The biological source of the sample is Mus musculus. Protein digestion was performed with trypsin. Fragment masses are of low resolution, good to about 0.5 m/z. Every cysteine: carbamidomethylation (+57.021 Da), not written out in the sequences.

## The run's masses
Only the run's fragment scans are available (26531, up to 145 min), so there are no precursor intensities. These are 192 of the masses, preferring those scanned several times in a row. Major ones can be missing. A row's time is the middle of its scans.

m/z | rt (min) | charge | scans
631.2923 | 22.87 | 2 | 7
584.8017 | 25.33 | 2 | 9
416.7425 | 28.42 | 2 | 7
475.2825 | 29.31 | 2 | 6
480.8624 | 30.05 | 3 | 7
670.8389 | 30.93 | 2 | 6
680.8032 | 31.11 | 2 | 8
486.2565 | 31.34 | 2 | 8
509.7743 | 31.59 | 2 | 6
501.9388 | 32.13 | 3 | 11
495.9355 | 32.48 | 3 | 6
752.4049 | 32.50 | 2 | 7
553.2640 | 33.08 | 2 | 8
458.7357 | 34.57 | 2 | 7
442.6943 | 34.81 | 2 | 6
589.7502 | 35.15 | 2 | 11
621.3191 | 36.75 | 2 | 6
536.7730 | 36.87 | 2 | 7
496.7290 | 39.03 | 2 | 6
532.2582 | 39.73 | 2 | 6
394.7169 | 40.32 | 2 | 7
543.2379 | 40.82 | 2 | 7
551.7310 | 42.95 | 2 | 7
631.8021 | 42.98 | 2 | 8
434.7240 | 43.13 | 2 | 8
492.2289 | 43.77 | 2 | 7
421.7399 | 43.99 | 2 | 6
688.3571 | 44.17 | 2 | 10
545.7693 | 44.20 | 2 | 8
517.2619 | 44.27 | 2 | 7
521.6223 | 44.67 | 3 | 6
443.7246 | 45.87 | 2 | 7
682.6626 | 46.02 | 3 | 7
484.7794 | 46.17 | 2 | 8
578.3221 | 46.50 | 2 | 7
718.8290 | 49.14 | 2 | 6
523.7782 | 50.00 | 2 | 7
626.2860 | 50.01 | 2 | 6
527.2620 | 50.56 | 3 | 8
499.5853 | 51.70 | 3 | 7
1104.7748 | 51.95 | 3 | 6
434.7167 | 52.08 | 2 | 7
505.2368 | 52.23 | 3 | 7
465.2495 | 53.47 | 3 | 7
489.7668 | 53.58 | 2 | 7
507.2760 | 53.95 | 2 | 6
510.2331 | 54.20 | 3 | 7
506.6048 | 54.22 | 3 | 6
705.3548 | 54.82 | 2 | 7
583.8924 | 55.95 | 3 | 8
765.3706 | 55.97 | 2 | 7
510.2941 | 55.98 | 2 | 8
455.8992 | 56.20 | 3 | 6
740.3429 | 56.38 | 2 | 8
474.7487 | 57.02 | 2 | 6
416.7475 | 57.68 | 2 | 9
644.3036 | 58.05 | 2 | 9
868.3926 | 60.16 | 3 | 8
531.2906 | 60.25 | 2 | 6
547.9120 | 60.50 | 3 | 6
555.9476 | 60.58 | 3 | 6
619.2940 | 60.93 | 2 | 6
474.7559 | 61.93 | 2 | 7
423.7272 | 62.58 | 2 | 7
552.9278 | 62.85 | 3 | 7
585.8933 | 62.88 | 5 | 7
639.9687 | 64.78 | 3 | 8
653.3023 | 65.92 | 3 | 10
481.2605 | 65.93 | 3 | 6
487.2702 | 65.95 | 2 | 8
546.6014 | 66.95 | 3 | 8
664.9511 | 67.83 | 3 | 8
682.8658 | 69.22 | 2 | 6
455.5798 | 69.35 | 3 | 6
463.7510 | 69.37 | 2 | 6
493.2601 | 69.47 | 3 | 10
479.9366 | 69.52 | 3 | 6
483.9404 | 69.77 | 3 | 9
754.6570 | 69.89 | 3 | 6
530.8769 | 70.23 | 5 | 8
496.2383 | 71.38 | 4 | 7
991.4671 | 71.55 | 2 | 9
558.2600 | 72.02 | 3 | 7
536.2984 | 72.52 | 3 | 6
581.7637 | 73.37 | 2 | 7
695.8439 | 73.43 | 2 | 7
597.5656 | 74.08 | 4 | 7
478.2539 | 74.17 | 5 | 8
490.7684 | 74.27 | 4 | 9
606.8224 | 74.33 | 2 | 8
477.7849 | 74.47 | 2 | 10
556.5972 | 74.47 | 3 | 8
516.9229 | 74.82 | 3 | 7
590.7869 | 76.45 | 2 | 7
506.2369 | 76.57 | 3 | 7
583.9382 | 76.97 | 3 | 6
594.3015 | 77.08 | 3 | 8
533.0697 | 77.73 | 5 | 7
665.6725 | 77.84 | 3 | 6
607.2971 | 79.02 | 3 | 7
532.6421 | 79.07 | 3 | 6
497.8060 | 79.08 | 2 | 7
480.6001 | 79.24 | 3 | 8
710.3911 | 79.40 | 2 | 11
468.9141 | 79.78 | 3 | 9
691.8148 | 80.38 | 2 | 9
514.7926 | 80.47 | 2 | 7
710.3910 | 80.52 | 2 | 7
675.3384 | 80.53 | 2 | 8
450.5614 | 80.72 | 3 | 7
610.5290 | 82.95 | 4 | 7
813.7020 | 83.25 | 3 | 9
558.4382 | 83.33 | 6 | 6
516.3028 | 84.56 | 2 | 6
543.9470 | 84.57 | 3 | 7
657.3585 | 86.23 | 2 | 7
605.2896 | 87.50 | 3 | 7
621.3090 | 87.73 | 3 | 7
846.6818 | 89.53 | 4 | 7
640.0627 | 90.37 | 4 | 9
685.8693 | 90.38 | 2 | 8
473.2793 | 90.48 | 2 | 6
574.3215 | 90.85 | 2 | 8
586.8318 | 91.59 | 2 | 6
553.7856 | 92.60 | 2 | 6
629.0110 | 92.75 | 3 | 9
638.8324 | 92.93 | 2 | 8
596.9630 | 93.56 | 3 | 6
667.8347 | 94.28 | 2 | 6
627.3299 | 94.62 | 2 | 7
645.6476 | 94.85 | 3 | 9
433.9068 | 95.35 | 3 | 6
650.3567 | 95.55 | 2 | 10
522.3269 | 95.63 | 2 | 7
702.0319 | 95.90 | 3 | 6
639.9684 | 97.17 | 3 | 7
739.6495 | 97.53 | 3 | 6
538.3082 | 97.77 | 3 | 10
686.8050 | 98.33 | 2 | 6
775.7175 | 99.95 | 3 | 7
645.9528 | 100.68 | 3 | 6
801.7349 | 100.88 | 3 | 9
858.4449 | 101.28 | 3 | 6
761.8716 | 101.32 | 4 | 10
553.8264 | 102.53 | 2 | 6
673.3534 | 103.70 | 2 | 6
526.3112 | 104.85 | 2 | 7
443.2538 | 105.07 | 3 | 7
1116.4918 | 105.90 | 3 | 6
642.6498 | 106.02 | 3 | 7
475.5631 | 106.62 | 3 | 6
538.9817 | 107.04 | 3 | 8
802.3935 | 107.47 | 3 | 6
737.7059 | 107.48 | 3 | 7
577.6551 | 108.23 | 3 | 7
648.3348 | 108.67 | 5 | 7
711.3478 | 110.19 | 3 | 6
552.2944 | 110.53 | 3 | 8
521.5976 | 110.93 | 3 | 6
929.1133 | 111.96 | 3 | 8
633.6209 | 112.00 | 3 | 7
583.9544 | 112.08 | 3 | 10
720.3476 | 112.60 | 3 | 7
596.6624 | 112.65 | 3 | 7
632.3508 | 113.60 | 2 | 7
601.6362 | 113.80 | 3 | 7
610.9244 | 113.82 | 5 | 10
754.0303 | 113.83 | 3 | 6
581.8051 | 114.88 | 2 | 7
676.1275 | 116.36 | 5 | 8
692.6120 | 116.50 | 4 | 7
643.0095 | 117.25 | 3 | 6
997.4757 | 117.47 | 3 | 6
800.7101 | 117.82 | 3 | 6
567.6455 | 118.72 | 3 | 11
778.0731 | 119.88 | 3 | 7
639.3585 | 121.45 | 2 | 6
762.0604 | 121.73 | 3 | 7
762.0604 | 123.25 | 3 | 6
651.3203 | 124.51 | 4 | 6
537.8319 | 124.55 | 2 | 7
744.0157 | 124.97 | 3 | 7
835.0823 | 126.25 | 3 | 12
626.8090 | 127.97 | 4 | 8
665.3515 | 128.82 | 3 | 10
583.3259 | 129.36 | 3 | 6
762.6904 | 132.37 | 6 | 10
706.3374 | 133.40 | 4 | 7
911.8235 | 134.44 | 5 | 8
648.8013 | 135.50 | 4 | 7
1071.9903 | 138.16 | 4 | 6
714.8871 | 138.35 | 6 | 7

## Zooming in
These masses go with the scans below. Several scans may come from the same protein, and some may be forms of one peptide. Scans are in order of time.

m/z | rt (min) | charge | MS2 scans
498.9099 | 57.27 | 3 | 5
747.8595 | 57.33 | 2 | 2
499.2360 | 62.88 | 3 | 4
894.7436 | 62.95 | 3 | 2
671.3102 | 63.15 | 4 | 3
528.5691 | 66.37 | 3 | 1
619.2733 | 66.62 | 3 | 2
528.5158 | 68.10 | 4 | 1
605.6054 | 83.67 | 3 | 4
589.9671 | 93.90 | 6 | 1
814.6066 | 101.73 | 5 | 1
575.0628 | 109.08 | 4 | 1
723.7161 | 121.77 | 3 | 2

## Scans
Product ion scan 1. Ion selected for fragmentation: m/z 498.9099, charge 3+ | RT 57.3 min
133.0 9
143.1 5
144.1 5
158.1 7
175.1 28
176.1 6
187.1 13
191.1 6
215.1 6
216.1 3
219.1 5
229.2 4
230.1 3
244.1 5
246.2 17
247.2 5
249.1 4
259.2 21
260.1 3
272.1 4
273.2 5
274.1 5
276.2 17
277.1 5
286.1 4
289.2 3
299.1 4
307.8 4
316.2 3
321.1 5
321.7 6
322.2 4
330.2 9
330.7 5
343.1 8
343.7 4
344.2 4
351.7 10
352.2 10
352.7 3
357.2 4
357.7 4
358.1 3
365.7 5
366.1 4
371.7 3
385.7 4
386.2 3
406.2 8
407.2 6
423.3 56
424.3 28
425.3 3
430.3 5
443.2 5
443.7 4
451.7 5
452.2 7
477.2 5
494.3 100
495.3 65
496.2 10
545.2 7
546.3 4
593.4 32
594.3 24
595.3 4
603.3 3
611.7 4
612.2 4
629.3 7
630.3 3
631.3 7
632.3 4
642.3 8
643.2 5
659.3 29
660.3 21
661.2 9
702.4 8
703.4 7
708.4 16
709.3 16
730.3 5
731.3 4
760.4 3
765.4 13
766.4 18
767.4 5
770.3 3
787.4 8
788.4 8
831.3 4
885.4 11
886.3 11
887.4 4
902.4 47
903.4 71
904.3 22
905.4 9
Top candidate: CLRDNAGDVAFTR
Assignment confidence: confident
Close rivals: n/a
Protein: Lactotransferrin (Ltf, P08071)
Peak annotations:
- 133.0: a(1)+
- 175.1: y(1)+
- 246.2: a(2)+
- 259.2: y(2)-NH3+
- 274.1: b(2)+
- 276.2: y(2)+
- 330.2: b(5)++
- 406.2: y(3)-NH3+
- 423.3: y(3)+
- 430.3: b(3)+
- 494.3: y(4)+
- 545.2: b(4)+
- 593.4: y(5)+
- 642.3: b(5)-NH3+
- 659.3: b(5)+
- 708.4: y(6)+
- 730.3: b(6)+
- 765.4: y(7)+
- 787.4: b(7)+
- 885.4: b(8)-NH3+
- 902.4: b(8)+

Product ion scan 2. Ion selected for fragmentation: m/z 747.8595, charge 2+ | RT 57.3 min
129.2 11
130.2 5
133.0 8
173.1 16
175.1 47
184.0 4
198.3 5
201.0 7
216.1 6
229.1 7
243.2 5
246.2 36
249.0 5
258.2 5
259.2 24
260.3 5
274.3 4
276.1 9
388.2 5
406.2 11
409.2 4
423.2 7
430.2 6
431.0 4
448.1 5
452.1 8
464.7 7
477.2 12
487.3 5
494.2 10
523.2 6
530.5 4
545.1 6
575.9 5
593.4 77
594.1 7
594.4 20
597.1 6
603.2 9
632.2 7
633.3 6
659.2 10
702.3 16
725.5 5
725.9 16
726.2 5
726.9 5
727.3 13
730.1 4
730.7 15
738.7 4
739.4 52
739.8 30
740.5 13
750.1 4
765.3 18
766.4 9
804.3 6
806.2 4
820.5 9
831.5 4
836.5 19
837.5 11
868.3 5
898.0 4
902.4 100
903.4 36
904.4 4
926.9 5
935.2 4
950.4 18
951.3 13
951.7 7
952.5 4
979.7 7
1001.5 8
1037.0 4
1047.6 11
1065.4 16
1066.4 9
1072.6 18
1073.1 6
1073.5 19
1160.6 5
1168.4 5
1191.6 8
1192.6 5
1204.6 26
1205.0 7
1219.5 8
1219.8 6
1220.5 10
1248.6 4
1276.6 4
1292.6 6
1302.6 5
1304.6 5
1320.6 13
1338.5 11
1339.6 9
Same neutral mass as scan 1, in a different charge state and at about the same time. Recurring here: scan 1's b(5)+, b(8)+, y(1)+, y(2)+, y(3)+, y(4)+, y(5)+ and y(7)+.
Top candidate: CLRDNAGDVAFTR
Assignment confidence: confident
Close rivals: n/a
Protein: Lactotransferrin (Ltf, P08071)
Peak annotations:
- 133.0: a(1)+
- 175.1: y(1)+
- 246.2: a(2)+
- 258.2: y(2)-H2O+
- 259.2: y(2)-NH3+
- 276.1: y(2)+
- 406.2: y(3)-NH3+
- 423.2: y(3)+
- 430.2: b(3)+
- 477.2: y(4)-NH3+
- 494.2: y(4)+
- 593.4: y(5)+
- 659.2: b(5)+
- 702.3: a(6)+
- 765.3: y(7)+
- 766.4: y(7)+ isotope
- 836.5: y(8)+
- 837.5: y(8)+ isotope
- 902.4: b(8)+
- 903.4: b(8)+ isotope
- 950.4: y(9)+
- 951.3: y(9)+ isotope
- 1001.5: b(9)+
- 1065.4: y(10)+
- 1066.4: y(10)+ isotope
- 1072.6: b(10)+
- 1191.6: a(11)+
- 1204.6: y(11)-NH3+
- 1219.5: b(11)+
- 1292.6: a(12)+
- 1302.6: b(12)-H2O+
- 1320.6: b(12)+

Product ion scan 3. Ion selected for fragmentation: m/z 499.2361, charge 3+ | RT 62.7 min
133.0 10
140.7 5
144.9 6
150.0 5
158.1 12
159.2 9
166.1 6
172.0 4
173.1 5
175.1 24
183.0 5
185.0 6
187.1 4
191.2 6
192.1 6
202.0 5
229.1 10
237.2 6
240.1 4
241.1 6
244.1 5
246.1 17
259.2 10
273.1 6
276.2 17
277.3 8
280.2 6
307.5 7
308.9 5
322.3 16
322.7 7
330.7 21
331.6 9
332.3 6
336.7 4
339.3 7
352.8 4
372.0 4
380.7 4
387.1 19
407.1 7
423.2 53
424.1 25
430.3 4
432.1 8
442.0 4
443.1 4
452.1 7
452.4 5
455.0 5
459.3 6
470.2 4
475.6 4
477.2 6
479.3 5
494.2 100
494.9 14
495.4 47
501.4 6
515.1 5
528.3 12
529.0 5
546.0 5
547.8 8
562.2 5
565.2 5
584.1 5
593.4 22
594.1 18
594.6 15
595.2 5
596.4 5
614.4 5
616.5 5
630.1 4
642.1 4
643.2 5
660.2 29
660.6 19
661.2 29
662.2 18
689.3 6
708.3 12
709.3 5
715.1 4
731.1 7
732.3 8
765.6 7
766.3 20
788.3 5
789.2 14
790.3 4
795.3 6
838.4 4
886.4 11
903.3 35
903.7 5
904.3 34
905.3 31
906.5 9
Against scan 1, the neutral mass is about 0.98 Da heavier. Shared peaks include that scan's b(3)+, y(1)+, y(2)+, y(3)+, y(4)+, y(5)+ and y(6)+.
Top candidate: CLRDN[Deamidated]AGDVAFTR
Assignment confidence: fairly confident
Close rivals: n/a
Protein: Lactotransferrin (Ltf, P08071)
Peak annotations:
- 133.0: a(1)+
- 158.1: y(1)-NH3+
- 175.1: y(1)+
- 246.1: a(2)+
- 259.2: y(2)-NH3+
- 276.2: y(2)+
- 330.7: b(5)++
- 423.2: y(3)+
- 430.3: b(3)+
- 494.2: y(4)+
- 528.3: b(10)-H2O++ or b(4)-NH3+
- 593.4: y(5)+
- 643.2: b(5)-NH3+
- 660.2: b(5)+
- 661.2: b(12)++
- 708.3: y(6)+
- 709.3: y(6)+ isotope
- 788.3: b(7)+
- 886.4: b(8)-NH3+
- 903.3: b(8)+

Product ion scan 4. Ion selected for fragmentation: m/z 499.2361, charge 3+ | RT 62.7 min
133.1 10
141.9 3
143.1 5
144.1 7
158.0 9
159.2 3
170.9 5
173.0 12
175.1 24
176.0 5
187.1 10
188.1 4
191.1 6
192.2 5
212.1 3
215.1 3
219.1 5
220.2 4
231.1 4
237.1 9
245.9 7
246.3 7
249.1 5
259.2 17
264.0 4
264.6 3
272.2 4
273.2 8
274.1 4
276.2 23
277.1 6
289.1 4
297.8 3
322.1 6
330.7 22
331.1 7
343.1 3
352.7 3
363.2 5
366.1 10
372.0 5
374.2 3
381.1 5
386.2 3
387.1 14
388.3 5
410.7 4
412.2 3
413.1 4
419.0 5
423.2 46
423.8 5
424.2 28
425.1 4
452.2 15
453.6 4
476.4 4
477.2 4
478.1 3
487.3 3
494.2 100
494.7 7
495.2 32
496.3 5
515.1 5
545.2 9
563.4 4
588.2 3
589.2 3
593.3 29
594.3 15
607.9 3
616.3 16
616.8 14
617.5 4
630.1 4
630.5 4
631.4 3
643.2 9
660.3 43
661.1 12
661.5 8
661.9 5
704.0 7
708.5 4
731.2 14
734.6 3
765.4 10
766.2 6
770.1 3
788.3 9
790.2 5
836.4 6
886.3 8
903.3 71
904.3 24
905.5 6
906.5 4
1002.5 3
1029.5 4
Same precursor as scan 3 and at about the same time. Recurring here: that scan's b(5)++, b(7)+, b(8)+, y(1)+, y(2)+, y(3)+, y(4)+ and y(5)+.
Top candidate: CLRDN[Deamidated]AGDVAFTR
Assignment confidence: confident
Close rivals: n/a
Protein: Lactotransferrin (Ltf, P08071)
Peak annotations:
- 133.1: a(1)+
- 158.0: y(1)-NH3+
- 175.1: y(1)+
- 259.2: y(2)-NH3+
- 273.2: b(4)++
- 276.2: y(2)+
- 330.7: b(5)++
- 366.1: b(6)++
- 412.2: b(3)-H2O+
- 413.1: b(3)-NH3+
- 423.2: y(3)+
- 452.2: b(8)++
- 494.2: y(4)+
- 545.2: b(4)+
- 593.3: y(5)+
- 594.3: y(5)+ isotope
- 643.2: b(5)-NH3+
- 660.3: b(5)+
- 661.1: b(5)+ isotope
- 731.2: b(6)+
- 765.4: y(7)+
- 766.2: y(7)+ isotope
- 788.3: b(7)+
- 836.4: y(8)+
- 886.3: b(8)-NH3+
- 903.3: b(8)+
- 904.3: b(8)+ isotope
- 1002.5: b(9)+

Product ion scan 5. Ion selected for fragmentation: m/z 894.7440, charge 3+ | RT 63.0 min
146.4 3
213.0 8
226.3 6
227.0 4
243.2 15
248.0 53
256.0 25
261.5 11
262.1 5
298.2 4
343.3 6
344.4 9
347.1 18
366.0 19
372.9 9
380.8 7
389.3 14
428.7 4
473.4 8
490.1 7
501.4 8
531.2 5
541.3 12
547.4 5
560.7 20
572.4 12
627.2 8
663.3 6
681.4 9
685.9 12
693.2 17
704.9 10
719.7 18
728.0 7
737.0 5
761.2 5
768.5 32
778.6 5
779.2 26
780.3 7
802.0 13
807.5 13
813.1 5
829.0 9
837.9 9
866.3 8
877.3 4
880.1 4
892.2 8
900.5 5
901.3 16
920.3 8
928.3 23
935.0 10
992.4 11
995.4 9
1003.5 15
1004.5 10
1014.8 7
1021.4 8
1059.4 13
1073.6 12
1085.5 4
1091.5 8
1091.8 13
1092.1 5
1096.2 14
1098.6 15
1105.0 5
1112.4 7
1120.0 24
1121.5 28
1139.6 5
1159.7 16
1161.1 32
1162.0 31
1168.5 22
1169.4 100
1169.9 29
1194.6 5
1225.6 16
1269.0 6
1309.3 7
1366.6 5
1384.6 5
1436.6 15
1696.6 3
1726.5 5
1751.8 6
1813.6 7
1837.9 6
Top candidate: SCVPGAQKDRFPNLCSSCAGTGANK
Assignment confidence: confident
Close rivals: n/a
Protein: Lactotransferrin (Ltf, P08071)
Peak annotations:
- 243.2: y(2)-H2O+
- 248.0: b(2)+
- 347.1: b(3)+
- 389.3: y(4)+
- 547.4: y(6)+
- 663.3: b(12)-H2O++
- 728.0: y(20)+++
- 761.2: y(8)-NH3+
- 900.5: b(16)-H2O++
- 928.3: y(17)++
- 992.4: y(18)++
- 1059.4: b(19)-H2O++
- 1091.8: y(20)++
- 1112.4: y(11)+
- 1120.0: y(21)++
- 1159.7: y(22)-H2O++
- 1168.5: y(22)++
- 1225.6: y(12)+
- 1269.0: b(24)++
- 1436.6: y(14)+
- 1837.9: y(17)-NH3+

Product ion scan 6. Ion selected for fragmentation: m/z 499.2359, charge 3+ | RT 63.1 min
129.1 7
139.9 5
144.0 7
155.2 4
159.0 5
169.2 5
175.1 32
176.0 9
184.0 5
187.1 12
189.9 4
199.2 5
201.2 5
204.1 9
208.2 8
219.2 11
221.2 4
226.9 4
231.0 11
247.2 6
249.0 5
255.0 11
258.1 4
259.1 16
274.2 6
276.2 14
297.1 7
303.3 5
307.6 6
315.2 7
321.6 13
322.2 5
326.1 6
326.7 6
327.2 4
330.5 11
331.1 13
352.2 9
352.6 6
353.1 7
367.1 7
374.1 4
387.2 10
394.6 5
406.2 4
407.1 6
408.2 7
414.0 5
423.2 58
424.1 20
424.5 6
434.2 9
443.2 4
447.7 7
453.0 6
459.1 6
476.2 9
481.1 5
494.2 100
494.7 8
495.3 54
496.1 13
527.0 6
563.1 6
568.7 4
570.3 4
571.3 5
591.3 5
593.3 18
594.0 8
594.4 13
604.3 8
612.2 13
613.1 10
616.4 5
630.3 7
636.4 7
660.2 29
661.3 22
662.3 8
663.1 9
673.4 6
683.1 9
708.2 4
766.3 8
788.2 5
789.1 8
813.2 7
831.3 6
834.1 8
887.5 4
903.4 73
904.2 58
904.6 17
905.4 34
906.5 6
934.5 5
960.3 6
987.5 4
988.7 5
Same precursor as scan 3 and at about the same time. The peaks in common include that scan's b(5)+, b(5)++, b(8)+, y(1)+, y(2)+, y(3)+, y(4)+ and y(5)+.
Top candidate: CLRDN[Deamidated]AGDVAFTR
Assignment confidence: fairly confident
Close rivals: n/a
Protein: Lactotransferrin (Ltf, P08071)
Peak annotations:
- 175.1: y(1)+
- 259.1: y(2)-NH3+
- 274.2: b(2)+
- 276.2: y(2)+
- 331.1: b(5)++
- 394.6: b(7)++
- 423.2: y(3)+
- 424.1: y(3)+ isotope
- 476.2: y(9)++ or y(4)-H2O+
- 494.2: y(4)+
- 593.3: y(5)+
- 612.2: y(11)++
- 660.2: b(5)+
- 903.4: b(8)+

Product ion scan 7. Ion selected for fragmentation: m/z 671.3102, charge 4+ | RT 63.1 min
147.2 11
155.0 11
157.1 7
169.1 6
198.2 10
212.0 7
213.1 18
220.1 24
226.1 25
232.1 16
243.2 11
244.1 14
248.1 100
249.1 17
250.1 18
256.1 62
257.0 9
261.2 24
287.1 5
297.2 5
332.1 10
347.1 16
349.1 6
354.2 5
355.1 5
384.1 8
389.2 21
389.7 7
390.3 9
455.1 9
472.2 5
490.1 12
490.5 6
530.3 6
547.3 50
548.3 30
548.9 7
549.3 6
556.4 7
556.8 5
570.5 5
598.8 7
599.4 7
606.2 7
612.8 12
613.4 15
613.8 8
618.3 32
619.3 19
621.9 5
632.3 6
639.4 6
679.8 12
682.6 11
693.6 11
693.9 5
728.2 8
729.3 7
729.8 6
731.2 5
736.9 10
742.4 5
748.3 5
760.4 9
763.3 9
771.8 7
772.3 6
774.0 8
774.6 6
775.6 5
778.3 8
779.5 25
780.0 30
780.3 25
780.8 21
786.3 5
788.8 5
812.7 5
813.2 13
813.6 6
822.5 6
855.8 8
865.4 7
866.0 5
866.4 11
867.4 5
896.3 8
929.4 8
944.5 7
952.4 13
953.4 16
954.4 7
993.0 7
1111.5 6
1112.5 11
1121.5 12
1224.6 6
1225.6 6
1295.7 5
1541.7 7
Same neutral mass as scan 5, at another charge and at about the same time. The peaks in common include scan 5's b(2)+, b(3)+, y(4)+, y(6)+, y(11)+ and y(20)+++.
Top candidate: SCVPGAQKDRFPNLCSSCAGTGANK
Assignment confidence: confident
Close rivals: n/a
Protein: Lactotransferrin (Ltf, P08071)
Peak annotations:
- 147.2: y(1)+
- 220.1: a(2)+
- 243.2: y(2)-H2O+
- 244.1: y(2)-NH3+
- 248.1: b(2)+
- 261.2: y(2)+
- 332.1: y(3)+
- 347.1: b(3)+
- 389.2: y(4)+
- 389.7: y(8)++
- 490.1: y(5)+
- 530.3: y(6)-NH3+
- 547.3: y(6)+
- 556.8: y(11)++
- 613.4: y(12)++
- 618.3: y(7)+
- 728.2: y(20)+++
- 760.4: y(8)-H2O+
- 778.3: y(8)+
- 779.5: y(22)+++
- 865.4: y(9)+
- 952.4: y(10)+
- 953.4: b(17)++
- 1112.5: y(11)+

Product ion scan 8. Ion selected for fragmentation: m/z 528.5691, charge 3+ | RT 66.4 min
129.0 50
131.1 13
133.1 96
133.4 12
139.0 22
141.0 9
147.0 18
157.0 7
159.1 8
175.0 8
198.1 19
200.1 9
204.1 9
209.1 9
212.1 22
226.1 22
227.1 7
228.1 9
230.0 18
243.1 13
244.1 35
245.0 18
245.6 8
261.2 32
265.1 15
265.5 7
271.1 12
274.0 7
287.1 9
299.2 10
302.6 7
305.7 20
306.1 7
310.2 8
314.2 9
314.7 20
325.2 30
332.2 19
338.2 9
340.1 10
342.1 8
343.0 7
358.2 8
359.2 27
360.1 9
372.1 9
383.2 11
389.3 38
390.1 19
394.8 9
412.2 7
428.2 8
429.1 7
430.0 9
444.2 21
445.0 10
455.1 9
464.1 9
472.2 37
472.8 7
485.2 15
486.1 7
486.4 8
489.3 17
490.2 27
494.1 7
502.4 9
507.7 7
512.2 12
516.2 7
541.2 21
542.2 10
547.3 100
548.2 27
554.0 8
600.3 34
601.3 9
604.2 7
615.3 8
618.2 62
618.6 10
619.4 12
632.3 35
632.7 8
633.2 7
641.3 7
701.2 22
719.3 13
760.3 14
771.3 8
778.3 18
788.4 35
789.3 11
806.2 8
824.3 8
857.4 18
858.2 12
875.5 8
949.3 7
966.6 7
Relative to scan 7, this peptide measures about 1098.53 Da lighter. Shared peaks include scan 7's y(1)+, y(2)+, y(3)+, y(4)+, y(5)+, y(6)+, y(7)+ and y(8)+.
Top candidate: FPNLCSSCAGTGANK
Assignment confidence: confident
Close rivals: n/a
Protein: Lactotransferrin (Ltf, P08071)
Peak annotations:
- 129.0: y(1)-H2O+
- 147.0: y(1)+
- 243.1: y(2)-H2O+
- 244.1: y(2)-NH3+
- 245.6: y(5)++
- 261.2: y(2)+
- 314.2: y(3)-H2O+
- 332.2: y(3)+
- 342.1: b(3)-NH3+
- 359.2: b(3)+
- 360.1: b(3)+ isotope
- 389.3: y(4)+
- 444.2: a(4)+
- 472.2: b(4)+
- 490.2: y(5)+
- 547.3: y(6)+
- 548.2: y(6)+ isotope
- 615.3: b(5)-NH3+
- 618.2: y(7)+
- 632.3: b(5)+
- 719.3: b(6)+ or b(14)++
- 778.3: y(8)+
- 788.4: b(7)-H2O+
- 789.3: b(7)-H2O+ isotope
- 949.3: b(8)-NH3+

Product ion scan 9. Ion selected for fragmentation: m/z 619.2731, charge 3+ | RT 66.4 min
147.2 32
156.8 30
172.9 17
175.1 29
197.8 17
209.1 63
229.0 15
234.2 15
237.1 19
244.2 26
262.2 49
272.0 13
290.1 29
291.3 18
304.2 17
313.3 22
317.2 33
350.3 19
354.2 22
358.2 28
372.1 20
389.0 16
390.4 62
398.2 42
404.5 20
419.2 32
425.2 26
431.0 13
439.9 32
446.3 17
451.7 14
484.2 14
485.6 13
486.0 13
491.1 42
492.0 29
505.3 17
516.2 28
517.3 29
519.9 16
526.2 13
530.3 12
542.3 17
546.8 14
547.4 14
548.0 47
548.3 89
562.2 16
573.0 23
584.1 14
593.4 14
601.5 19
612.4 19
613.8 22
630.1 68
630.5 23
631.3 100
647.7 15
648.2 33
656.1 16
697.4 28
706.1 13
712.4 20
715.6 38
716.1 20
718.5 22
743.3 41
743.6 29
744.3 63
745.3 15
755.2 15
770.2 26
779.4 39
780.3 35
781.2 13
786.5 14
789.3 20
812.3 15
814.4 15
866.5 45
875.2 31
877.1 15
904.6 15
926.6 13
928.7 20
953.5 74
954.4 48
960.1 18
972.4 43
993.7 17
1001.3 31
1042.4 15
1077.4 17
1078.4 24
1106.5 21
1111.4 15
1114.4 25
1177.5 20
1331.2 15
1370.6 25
Top candidate: DRFPNLCSSCAGTGAN[Deamidated]K
Assignment confidence: confident
Close rivals: n/a
Protein: Lactotransferrin (Ltf, P08071)
Peak annotations:
- 147.2: y(1)+
- 244.2: a(2)+ or y(2)-H2O+
- 262.2: y(2)+
- 272.0: b(2)+
- 390.4: y(4)+ or y(8)++
- 419.2: b(3)+
- 491.1: y(5)+
- 516.2: b(4)+
- 530.3: y(6)-H2O+ or b(9)-H2O++
- 548.3: y(6)+
- 612.4: b(5)-H2O+
- 613.8: y(12)++
- 630.1: b(5)+
- 743.3: b(6)+
- 779.4: y(8)+
- 866.5: y(9)+
- 953.5: y(10)+
- 954.4: y(10)+ isotope
- 1077.4: b(9)+

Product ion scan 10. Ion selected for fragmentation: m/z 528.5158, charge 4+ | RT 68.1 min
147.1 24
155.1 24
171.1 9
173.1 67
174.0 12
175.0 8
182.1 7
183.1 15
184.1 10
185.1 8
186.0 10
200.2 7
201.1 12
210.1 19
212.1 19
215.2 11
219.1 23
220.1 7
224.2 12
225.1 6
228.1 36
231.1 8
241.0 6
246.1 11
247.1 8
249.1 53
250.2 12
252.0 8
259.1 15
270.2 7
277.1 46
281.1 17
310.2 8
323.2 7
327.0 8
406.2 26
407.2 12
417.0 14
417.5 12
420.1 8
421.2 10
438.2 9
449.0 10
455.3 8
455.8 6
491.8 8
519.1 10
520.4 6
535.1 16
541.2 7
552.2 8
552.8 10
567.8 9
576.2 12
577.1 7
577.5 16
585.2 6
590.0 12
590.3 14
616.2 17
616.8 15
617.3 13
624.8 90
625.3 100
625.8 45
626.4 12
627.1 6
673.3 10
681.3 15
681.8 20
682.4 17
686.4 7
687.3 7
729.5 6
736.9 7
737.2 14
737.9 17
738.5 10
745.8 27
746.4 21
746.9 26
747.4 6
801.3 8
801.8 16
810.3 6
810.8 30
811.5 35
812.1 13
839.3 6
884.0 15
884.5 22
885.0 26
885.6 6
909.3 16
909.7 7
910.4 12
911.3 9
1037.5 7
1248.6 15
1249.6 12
Top candidate: GSTVFEELPNKAERDQYK
Assignment confidence: confident
Close rivals: n/a
Protein: Lactotransferrin (Ltf, P08071)
Peak annotations:
- 147.1: y(1)+
- 173.1: b(4)++
- 228.1: b(3)-H2O+
- 246.1: b(3)+
- 277.1: y(4)++
- 310.2: y(2)+
- 421.2: y(3)-NH3+
- 438.2: y(3)+
- 455.3: y(7)++
- 576.2: y(9)++
- 624.8: y(10)++
- 681.8: y(11)++
- 736.9: y(12)-H2O++
- 745.8: y(12)++
- 810.8: y(13)++
- 884.0: y(14)++
- 909.3: y(7)+
- 1037.5: y(8)+
- 1248.6: y(10)+
- 1249.6: y(10)+ isotope

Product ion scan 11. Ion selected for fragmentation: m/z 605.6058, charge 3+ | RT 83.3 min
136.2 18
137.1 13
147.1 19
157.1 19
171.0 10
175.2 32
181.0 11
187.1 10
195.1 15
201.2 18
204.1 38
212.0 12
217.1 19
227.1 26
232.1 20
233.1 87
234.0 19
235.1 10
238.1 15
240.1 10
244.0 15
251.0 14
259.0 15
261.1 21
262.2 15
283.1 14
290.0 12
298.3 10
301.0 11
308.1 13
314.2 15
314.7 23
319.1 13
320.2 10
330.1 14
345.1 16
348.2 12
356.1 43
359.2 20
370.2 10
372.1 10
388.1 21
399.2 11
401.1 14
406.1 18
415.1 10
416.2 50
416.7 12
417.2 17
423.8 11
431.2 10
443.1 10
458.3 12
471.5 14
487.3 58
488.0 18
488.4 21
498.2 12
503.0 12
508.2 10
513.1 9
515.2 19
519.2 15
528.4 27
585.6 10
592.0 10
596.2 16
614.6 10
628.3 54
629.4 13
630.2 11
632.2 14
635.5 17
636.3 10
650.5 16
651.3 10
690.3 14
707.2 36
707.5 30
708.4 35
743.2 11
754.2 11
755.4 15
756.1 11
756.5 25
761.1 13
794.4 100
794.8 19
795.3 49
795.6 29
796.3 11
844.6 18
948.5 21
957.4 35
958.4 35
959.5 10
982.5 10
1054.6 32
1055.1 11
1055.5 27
Top candidate: CASSPEEPYSGYAGALR
Assignment confidence: confident
Close rivals: n/a
Protein: Lactotransferrin (Ltf, P08071)
Peak annotations:
- 136.2: immonium Y
- 175.2: y(1)+
- 204.1: a(2)+
- 232.1: b(2)+
- 319.1: b(3)+
- 359.2: y(3)+
- 388.1: b(4)-H2O+
- 406.1: b(4)+
- 416.2: y(4)+
- 487.3: y(5)+
- 632.2: b(6)+
- 650.5: y(6)+
- 707.2: y(7)+
- 794.4: y(8)+
- 957.4: y(9)+
- 1054.6: y(10)+

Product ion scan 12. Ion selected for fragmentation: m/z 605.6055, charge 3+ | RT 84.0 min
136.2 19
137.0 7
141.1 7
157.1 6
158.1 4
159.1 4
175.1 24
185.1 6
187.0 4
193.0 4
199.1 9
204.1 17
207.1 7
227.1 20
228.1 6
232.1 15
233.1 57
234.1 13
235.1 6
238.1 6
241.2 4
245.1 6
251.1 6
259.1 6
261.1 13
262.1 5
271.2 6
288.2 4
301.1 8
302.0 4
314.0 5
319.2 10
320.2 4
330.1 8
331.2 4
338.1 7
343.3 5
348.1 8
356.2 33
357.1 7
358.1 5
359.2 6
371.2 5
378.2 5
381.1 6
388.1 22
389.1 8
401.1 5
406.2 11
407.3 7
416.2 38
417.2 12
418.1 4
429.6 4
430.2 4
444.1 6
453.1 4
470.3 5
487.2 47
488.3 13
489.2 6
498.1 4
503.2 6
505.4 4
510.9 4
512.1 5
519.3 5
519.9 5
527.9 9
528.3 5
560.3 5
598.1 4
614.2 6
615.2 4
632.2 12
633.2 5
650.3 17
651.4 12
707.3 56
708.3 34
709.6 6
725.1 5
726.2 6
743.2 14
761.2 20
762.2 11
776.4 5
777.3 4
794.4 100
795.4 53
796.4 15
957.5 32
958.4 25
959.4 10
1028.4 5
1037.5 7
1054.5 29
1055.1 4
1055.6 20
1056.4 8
Same precursor as scan 11. The peaks in common include that scan's y(3)+, y(4)+, y(5)+, y(6)+, y(7)+, y(8)+, y(9)+ and y(10)+.
Top candidate: CASSPEEPYSGYAGALR
Assignment confidence: confident
Close rivals: n/a
Protein: Lactotransferrin (Ltf, P08071)
Peak annotations:
- 136.2: immonium Y
- 157.1: y(1)-H2O+
- 175.1: y(1)+
- 204.1: a(2)+
- 232.1: b(2)+
- 288.2: y(2)+
- 301.1: b(3)-H2O+
- 319.2: b(3)+
- 359.2: y(3)+
- 388.1: b(4)-H2O+
- 389.1: b(4)-H2O+ isotope
- 406.2: b(4)+
- 416.2: y(4)+
- 417.2: y(4)+ isotope
- 487.2: y(5)+
- 488.3: y(5)+ isotope
- 503.2: b(5)+
- 527.9: y(10)++
- 614.2: b(6)-H2O+
- 632.2: b(6)+
- 633.2: b(6)+ isotope
- 650.3: y(6)+
- 707.3: y(7)+
- 708.3: y(7)+ isotope
- 743.2: b(7)-H2O+
- 761.2: b(7)+
- 762.2: b(7)+ isotope
- 794.4: y(8)+
- 795.4: y(8)+ isotope
- 957.5: y(9)+
- 958.4: y(9)+ isotope
- 1054.5: y(10)+

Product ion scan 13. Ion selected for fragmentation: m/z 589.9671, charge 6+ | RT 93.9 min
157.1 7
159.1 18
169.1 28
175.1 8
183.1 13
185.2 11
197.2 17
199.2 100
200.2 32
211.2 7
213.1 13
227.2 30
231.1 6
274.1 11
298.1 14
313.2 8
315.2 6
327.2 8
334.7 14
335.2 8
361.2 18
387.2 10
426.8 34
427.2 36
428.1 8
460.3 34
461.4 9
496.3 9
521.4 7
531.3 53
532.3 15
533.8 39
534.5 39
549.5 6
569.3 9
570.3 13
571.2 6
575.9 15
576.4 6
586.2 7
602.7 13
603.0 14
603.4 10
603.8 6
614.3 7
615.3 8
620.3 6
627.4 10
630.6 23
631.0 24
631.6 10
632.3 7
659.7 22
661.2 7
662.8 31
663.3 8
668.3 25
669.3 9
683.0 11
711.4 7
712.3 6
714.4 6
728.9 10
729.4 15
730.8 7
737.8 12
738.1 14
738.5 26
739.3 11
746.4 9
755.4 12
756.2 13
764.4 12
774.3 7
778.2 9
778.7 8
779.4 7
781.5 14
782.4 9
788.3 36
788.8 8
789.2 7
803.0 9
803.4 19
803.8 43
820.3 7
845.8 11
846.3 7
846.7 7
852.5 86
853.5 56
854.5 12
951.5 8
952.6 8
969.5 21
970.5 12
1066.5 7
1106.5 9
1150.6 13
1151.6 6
Top candidate: LLCPDNTWKPVTEYKECHLAQVPSHAVVSR
Assignment confidence: confident
Close rivals: n/a
Protein: Lactotransferrin (Ltf, P08071)
Peak annotations:
- 157.1: y(1)-H2O+
- 159.1: immonium W
- 175.1: y(1)+
- 199.2: a(2)+
- 227.2: b(2)+
- 334.7: y(6)++
- 361.2: y(3)+
- 387.2: b(3)+
- 426.8: y(8)++
- 460.3: y(4)+
- 461.4: y(4)+ isotope
- 531.3: y(5)+
- 532.3: y(5)+ isotope
- 575.9: y(11)++
- 662.8: b(11)++
- 668.3: y(6)+
- 669.3: y(6)+ isotope
- 755.4: y(7)+
- 803.4: y(21)+++
- 845.8: y(15)++ or y(22)+++
- 852.5: y(8)+
- 853.5: y(8)+ isotope
- 951.5: y(9)+
- 1150.6: y(11)+
- 1151.6: y(11)+ isotope

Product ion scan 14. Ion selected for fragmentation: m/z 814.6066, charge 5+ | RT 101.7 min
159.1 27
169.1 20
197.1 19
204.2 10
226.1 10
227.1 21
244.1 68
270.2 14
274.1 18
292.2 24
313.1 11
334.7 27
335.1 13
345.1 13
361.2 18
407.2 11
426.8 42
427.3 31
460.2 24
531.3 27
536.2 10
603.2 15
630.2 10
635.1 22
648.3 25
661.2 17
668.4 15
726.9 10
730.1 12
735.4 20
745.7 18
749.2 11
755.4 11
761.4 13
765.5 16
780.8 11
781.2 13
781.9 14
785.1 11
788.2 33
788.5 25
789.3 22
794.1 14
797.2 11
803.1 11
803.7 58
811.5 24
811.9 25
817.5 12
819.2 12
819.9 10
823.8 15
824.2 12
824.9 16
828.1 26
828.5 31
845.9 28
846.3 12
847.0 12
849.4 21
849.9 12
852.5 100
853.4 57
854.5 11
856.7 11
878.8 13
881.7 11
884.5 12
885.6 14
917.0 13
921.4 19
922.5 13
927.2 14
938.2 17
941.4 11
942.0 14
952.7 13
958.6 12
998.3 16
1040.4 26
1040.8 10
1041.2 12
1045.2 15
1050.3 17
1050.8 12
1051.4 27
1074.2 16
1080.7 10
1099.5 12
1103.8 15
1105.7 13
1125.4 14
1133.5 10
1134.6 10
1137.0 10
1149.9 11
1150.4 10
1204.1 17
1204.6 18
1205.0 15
Compared with scan 13, this peptide measures about 534.24 Da heavier. Recurring here: scan 13's y(3)+, y(4)+, y(5)+, y(6)+, y(7)+, y(8)+ and y(8)++. Moved by the same mass: that scan's b(2)+ to 761.4 (b(6)+ here), b(3)+ to 921.4 (b(7)+ here).
Top candidate: DQYKLLCPDNTWKPVTEYKECHLAQVPSHAVVSR
Assignment confidence: confident
Close rivals: n/a
Protein: Lactotransferrin (Ltf, P08071)
Peak annotations:
- 159.1: immonium W
- 226.1: b(2)-H2O+
- 244.1: b(2)+
- 361.2: y(3)+
- 407.2: b(3)+
- 426.8: y(8)++
- 460.2: y(4)+
- 531.3: y(5)+
- 648.3: b(5)+
- 668.4: y(6)+
- 755.4: y(7)+
- 761.4: b(6)+
- 852.5: y(8)+
- 853.4: y(8)+ isotope
- 921.4: b(7)+
- 922.5: b(7)+ isotope
- 1045.2: b(17)++
- 1133.5: b(9)+
- 1204.1: y(21)++ or b(30)+++

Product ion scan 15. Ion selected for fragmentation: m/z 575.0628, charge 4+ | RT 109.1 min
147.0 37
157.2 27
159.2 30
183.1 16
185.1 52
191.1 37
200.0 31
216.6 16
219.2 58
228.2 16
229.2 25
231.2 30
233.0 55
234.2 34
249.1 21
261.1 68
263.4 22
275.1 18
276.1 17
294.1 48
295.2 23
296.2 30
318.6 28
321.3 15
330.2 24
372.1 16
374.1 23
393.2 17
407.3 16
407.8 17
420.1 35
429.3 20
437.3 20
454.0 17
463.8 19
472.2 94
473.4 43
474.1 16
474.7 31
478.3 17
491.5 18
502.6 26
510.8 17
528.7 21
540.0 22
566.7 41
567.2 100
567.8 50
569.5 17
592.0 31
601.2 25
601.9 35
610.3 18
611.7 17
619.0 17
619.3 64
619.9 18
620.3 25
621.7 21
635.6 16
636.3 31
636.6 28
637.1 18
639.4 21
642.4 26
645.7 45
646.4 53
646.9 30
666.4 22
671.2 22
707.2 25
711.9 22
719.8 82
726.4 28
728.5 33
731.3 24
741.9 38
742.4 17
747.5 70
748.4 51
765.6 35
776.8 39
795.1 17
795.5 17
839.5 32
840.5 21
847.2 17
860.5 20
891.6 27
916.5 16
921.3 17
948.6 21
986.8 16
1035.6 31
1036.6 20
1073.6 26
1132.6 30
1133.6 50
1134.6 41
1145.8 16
Top candidate: KQASGFQLFASPSGQKDLLFK
Assignment confidence: confident
Close rivals: n/a
Protein: Lactotransferrin (Ltf, P08071)
Peak annotations:
- 147.0: y(1)+
- 229.2: a(2)+
- 294.1: y(2)+
- 374.1: b(7)++
- 407.3: y(3)+
- 472.2: b(5)+
- 540.0: b(10)++
- 567.2: y(10)++
- 610.3: y(11)++
- 619.3: b(6)+
- 645.7: y(12)++
- 719.8: y(13)++
- 747.5: b(7)+
- 860.5: b(8)+
- 891.6: y(7)+
- 948.6: y(8)+
- 1035.6: y(9)+
- 1036.6: y(9)+ isotope
- 1132.6: y(10)+

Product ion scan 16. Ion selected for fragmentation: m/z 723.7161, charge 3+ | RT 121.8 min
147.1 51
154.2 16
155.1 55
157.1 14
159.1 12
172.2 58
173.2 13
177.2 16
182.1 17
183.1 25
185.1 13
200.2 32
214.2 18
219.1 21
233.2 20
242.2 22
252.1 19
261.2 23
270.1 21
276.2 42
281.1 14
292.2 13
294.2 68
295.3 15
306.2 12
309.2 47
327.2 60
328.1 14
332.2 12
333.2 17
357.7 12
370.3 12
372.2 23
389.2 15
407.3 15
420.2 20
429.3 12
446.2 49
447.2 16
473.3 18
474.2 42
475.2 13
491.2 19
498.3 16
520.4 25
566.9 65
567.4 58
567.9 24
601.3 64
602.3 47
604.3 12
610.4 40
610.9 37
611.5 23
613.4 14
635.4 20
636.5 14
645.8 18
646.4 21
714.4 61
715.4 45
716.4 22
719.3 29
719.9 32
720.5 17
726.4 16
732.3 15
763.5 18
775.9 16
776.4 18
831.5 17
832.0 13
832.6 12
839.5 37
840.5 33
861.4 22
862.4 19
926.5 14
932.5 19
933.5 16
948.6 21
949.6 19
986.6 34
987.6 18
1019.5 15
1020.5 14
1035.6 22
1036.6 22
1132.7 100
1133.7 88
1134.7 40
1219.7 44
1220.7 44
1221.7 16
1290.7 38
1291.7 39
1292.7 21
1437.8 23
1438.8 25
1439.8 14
Against scan 15, this peptide measures about 128.10 Da lighter. Recurring here: scan 15's y(2)+, y(3)+, y(8)+, y(9)+, y(10)+, y(10)++, y(11)++ and y(12)++. Moved by the same mass: that scan's b(6)+ to 491.2 (b(5)+ here), b(8)+ to 732.3 (b(7)+ here), y(7)+ to 763.5 (y(6)+ here).
Top candidate: QASGFQLFASPSGQKDLLFK
Assignment confidence: confident
Close rivals: n/a
Protein: Lactotransferrin (Ltf, P08071)
Peak annotations:
- 147.1: y(1)+
- 172.2: a(2)+
- 182.1: b(2)-H2O+
- 183.1: b(2)-NH3+
- 200.2: b(2)+
- 270.1: b(3)-NH3+
- 276.2: y(2)-H2O+
- 294.2: y(2)+
- 327.2: b(4)-NH3+
- 407.3: y(3)+
- 473.3: b(5)-H2O+
- 491.2: b(5)+
- 520.4: y(4)+
- 566.9: y(10)++
- 601.3: b(6)-H2O+ or y(11)-H2O++
- 610.4: y(11)++
- 635.4: y(5)+
- 645.8: y(12)++
- 714.4: b(7)-H2O+
- 732.3: b(7)+
- 763.5: y(6)+
- 775.9: y(14)++
- 861.4: b(8)-H2O+
- 932.5: b(9)-H2O+
- 948.6: y(8)+
- 1019.5: b(10)-H2O+
- 1035.6: y(9)+
- 1132.7: y(10)+
- 1133.7: y(10)+ isotope
- 1219.7: y(11)+
- 1290.7: y(12)+
- 1291.7: y(12)+ isotope
- 1437.8: y(13)+
- 1438.8: y(13)+ isotope

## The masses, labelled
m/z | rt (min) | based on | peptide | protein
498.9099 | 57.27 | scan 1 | CLRDNAGDVAFTR | Ltf
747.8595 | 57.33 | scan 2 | CLRDNAGDVAFTR | Ltf
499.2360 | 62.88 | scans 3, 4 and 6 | CLRDN[Deamidated]AGDVAFTR | Ltf
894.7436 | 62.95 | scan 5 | SCVPGAQKDRFPNLCSSCAGTGANK | Ltf
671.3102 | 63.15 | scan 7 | SCVPGAQKDRFPNLCSSCAGTGANK | Ltf
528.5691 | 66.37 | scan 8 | FPNLCSSCAGTGANK | Ltf
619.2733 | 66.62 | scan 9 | DRFPNLCSSCAGTGAN[Deamidated]K | Ltf
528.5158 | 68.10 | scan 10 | GSTVFEELPNKAERDQYK | Ltf
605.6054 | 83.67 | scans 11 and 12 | CASSPEEPYSGYAGALR | Ltf
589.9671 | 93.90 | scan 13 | LLCPDNTWKPVTEYKECHLAQVPSHAVVSR | Ltf
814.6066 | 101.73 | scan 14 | DQYKLLCPDNTWKPVTEYKECHLAQVPSHAVVSR | Ltf
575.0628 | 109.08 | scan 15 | KQASGFQLFASPSGQKDLLFK | Ltf
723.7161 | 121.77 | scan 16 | QASGFQLFASPSGQKDLLFK | Ltf

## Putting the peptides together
- Scans 1, 2, 3, 4, 5, 6, 7, 8, 9, 10, 11, 12, 13, 14, 15 and 16: 10 peptides of Lactotransferrin (Ltf, P08071). These scans cover residues 174-276 and 299-319 of its 707 residues.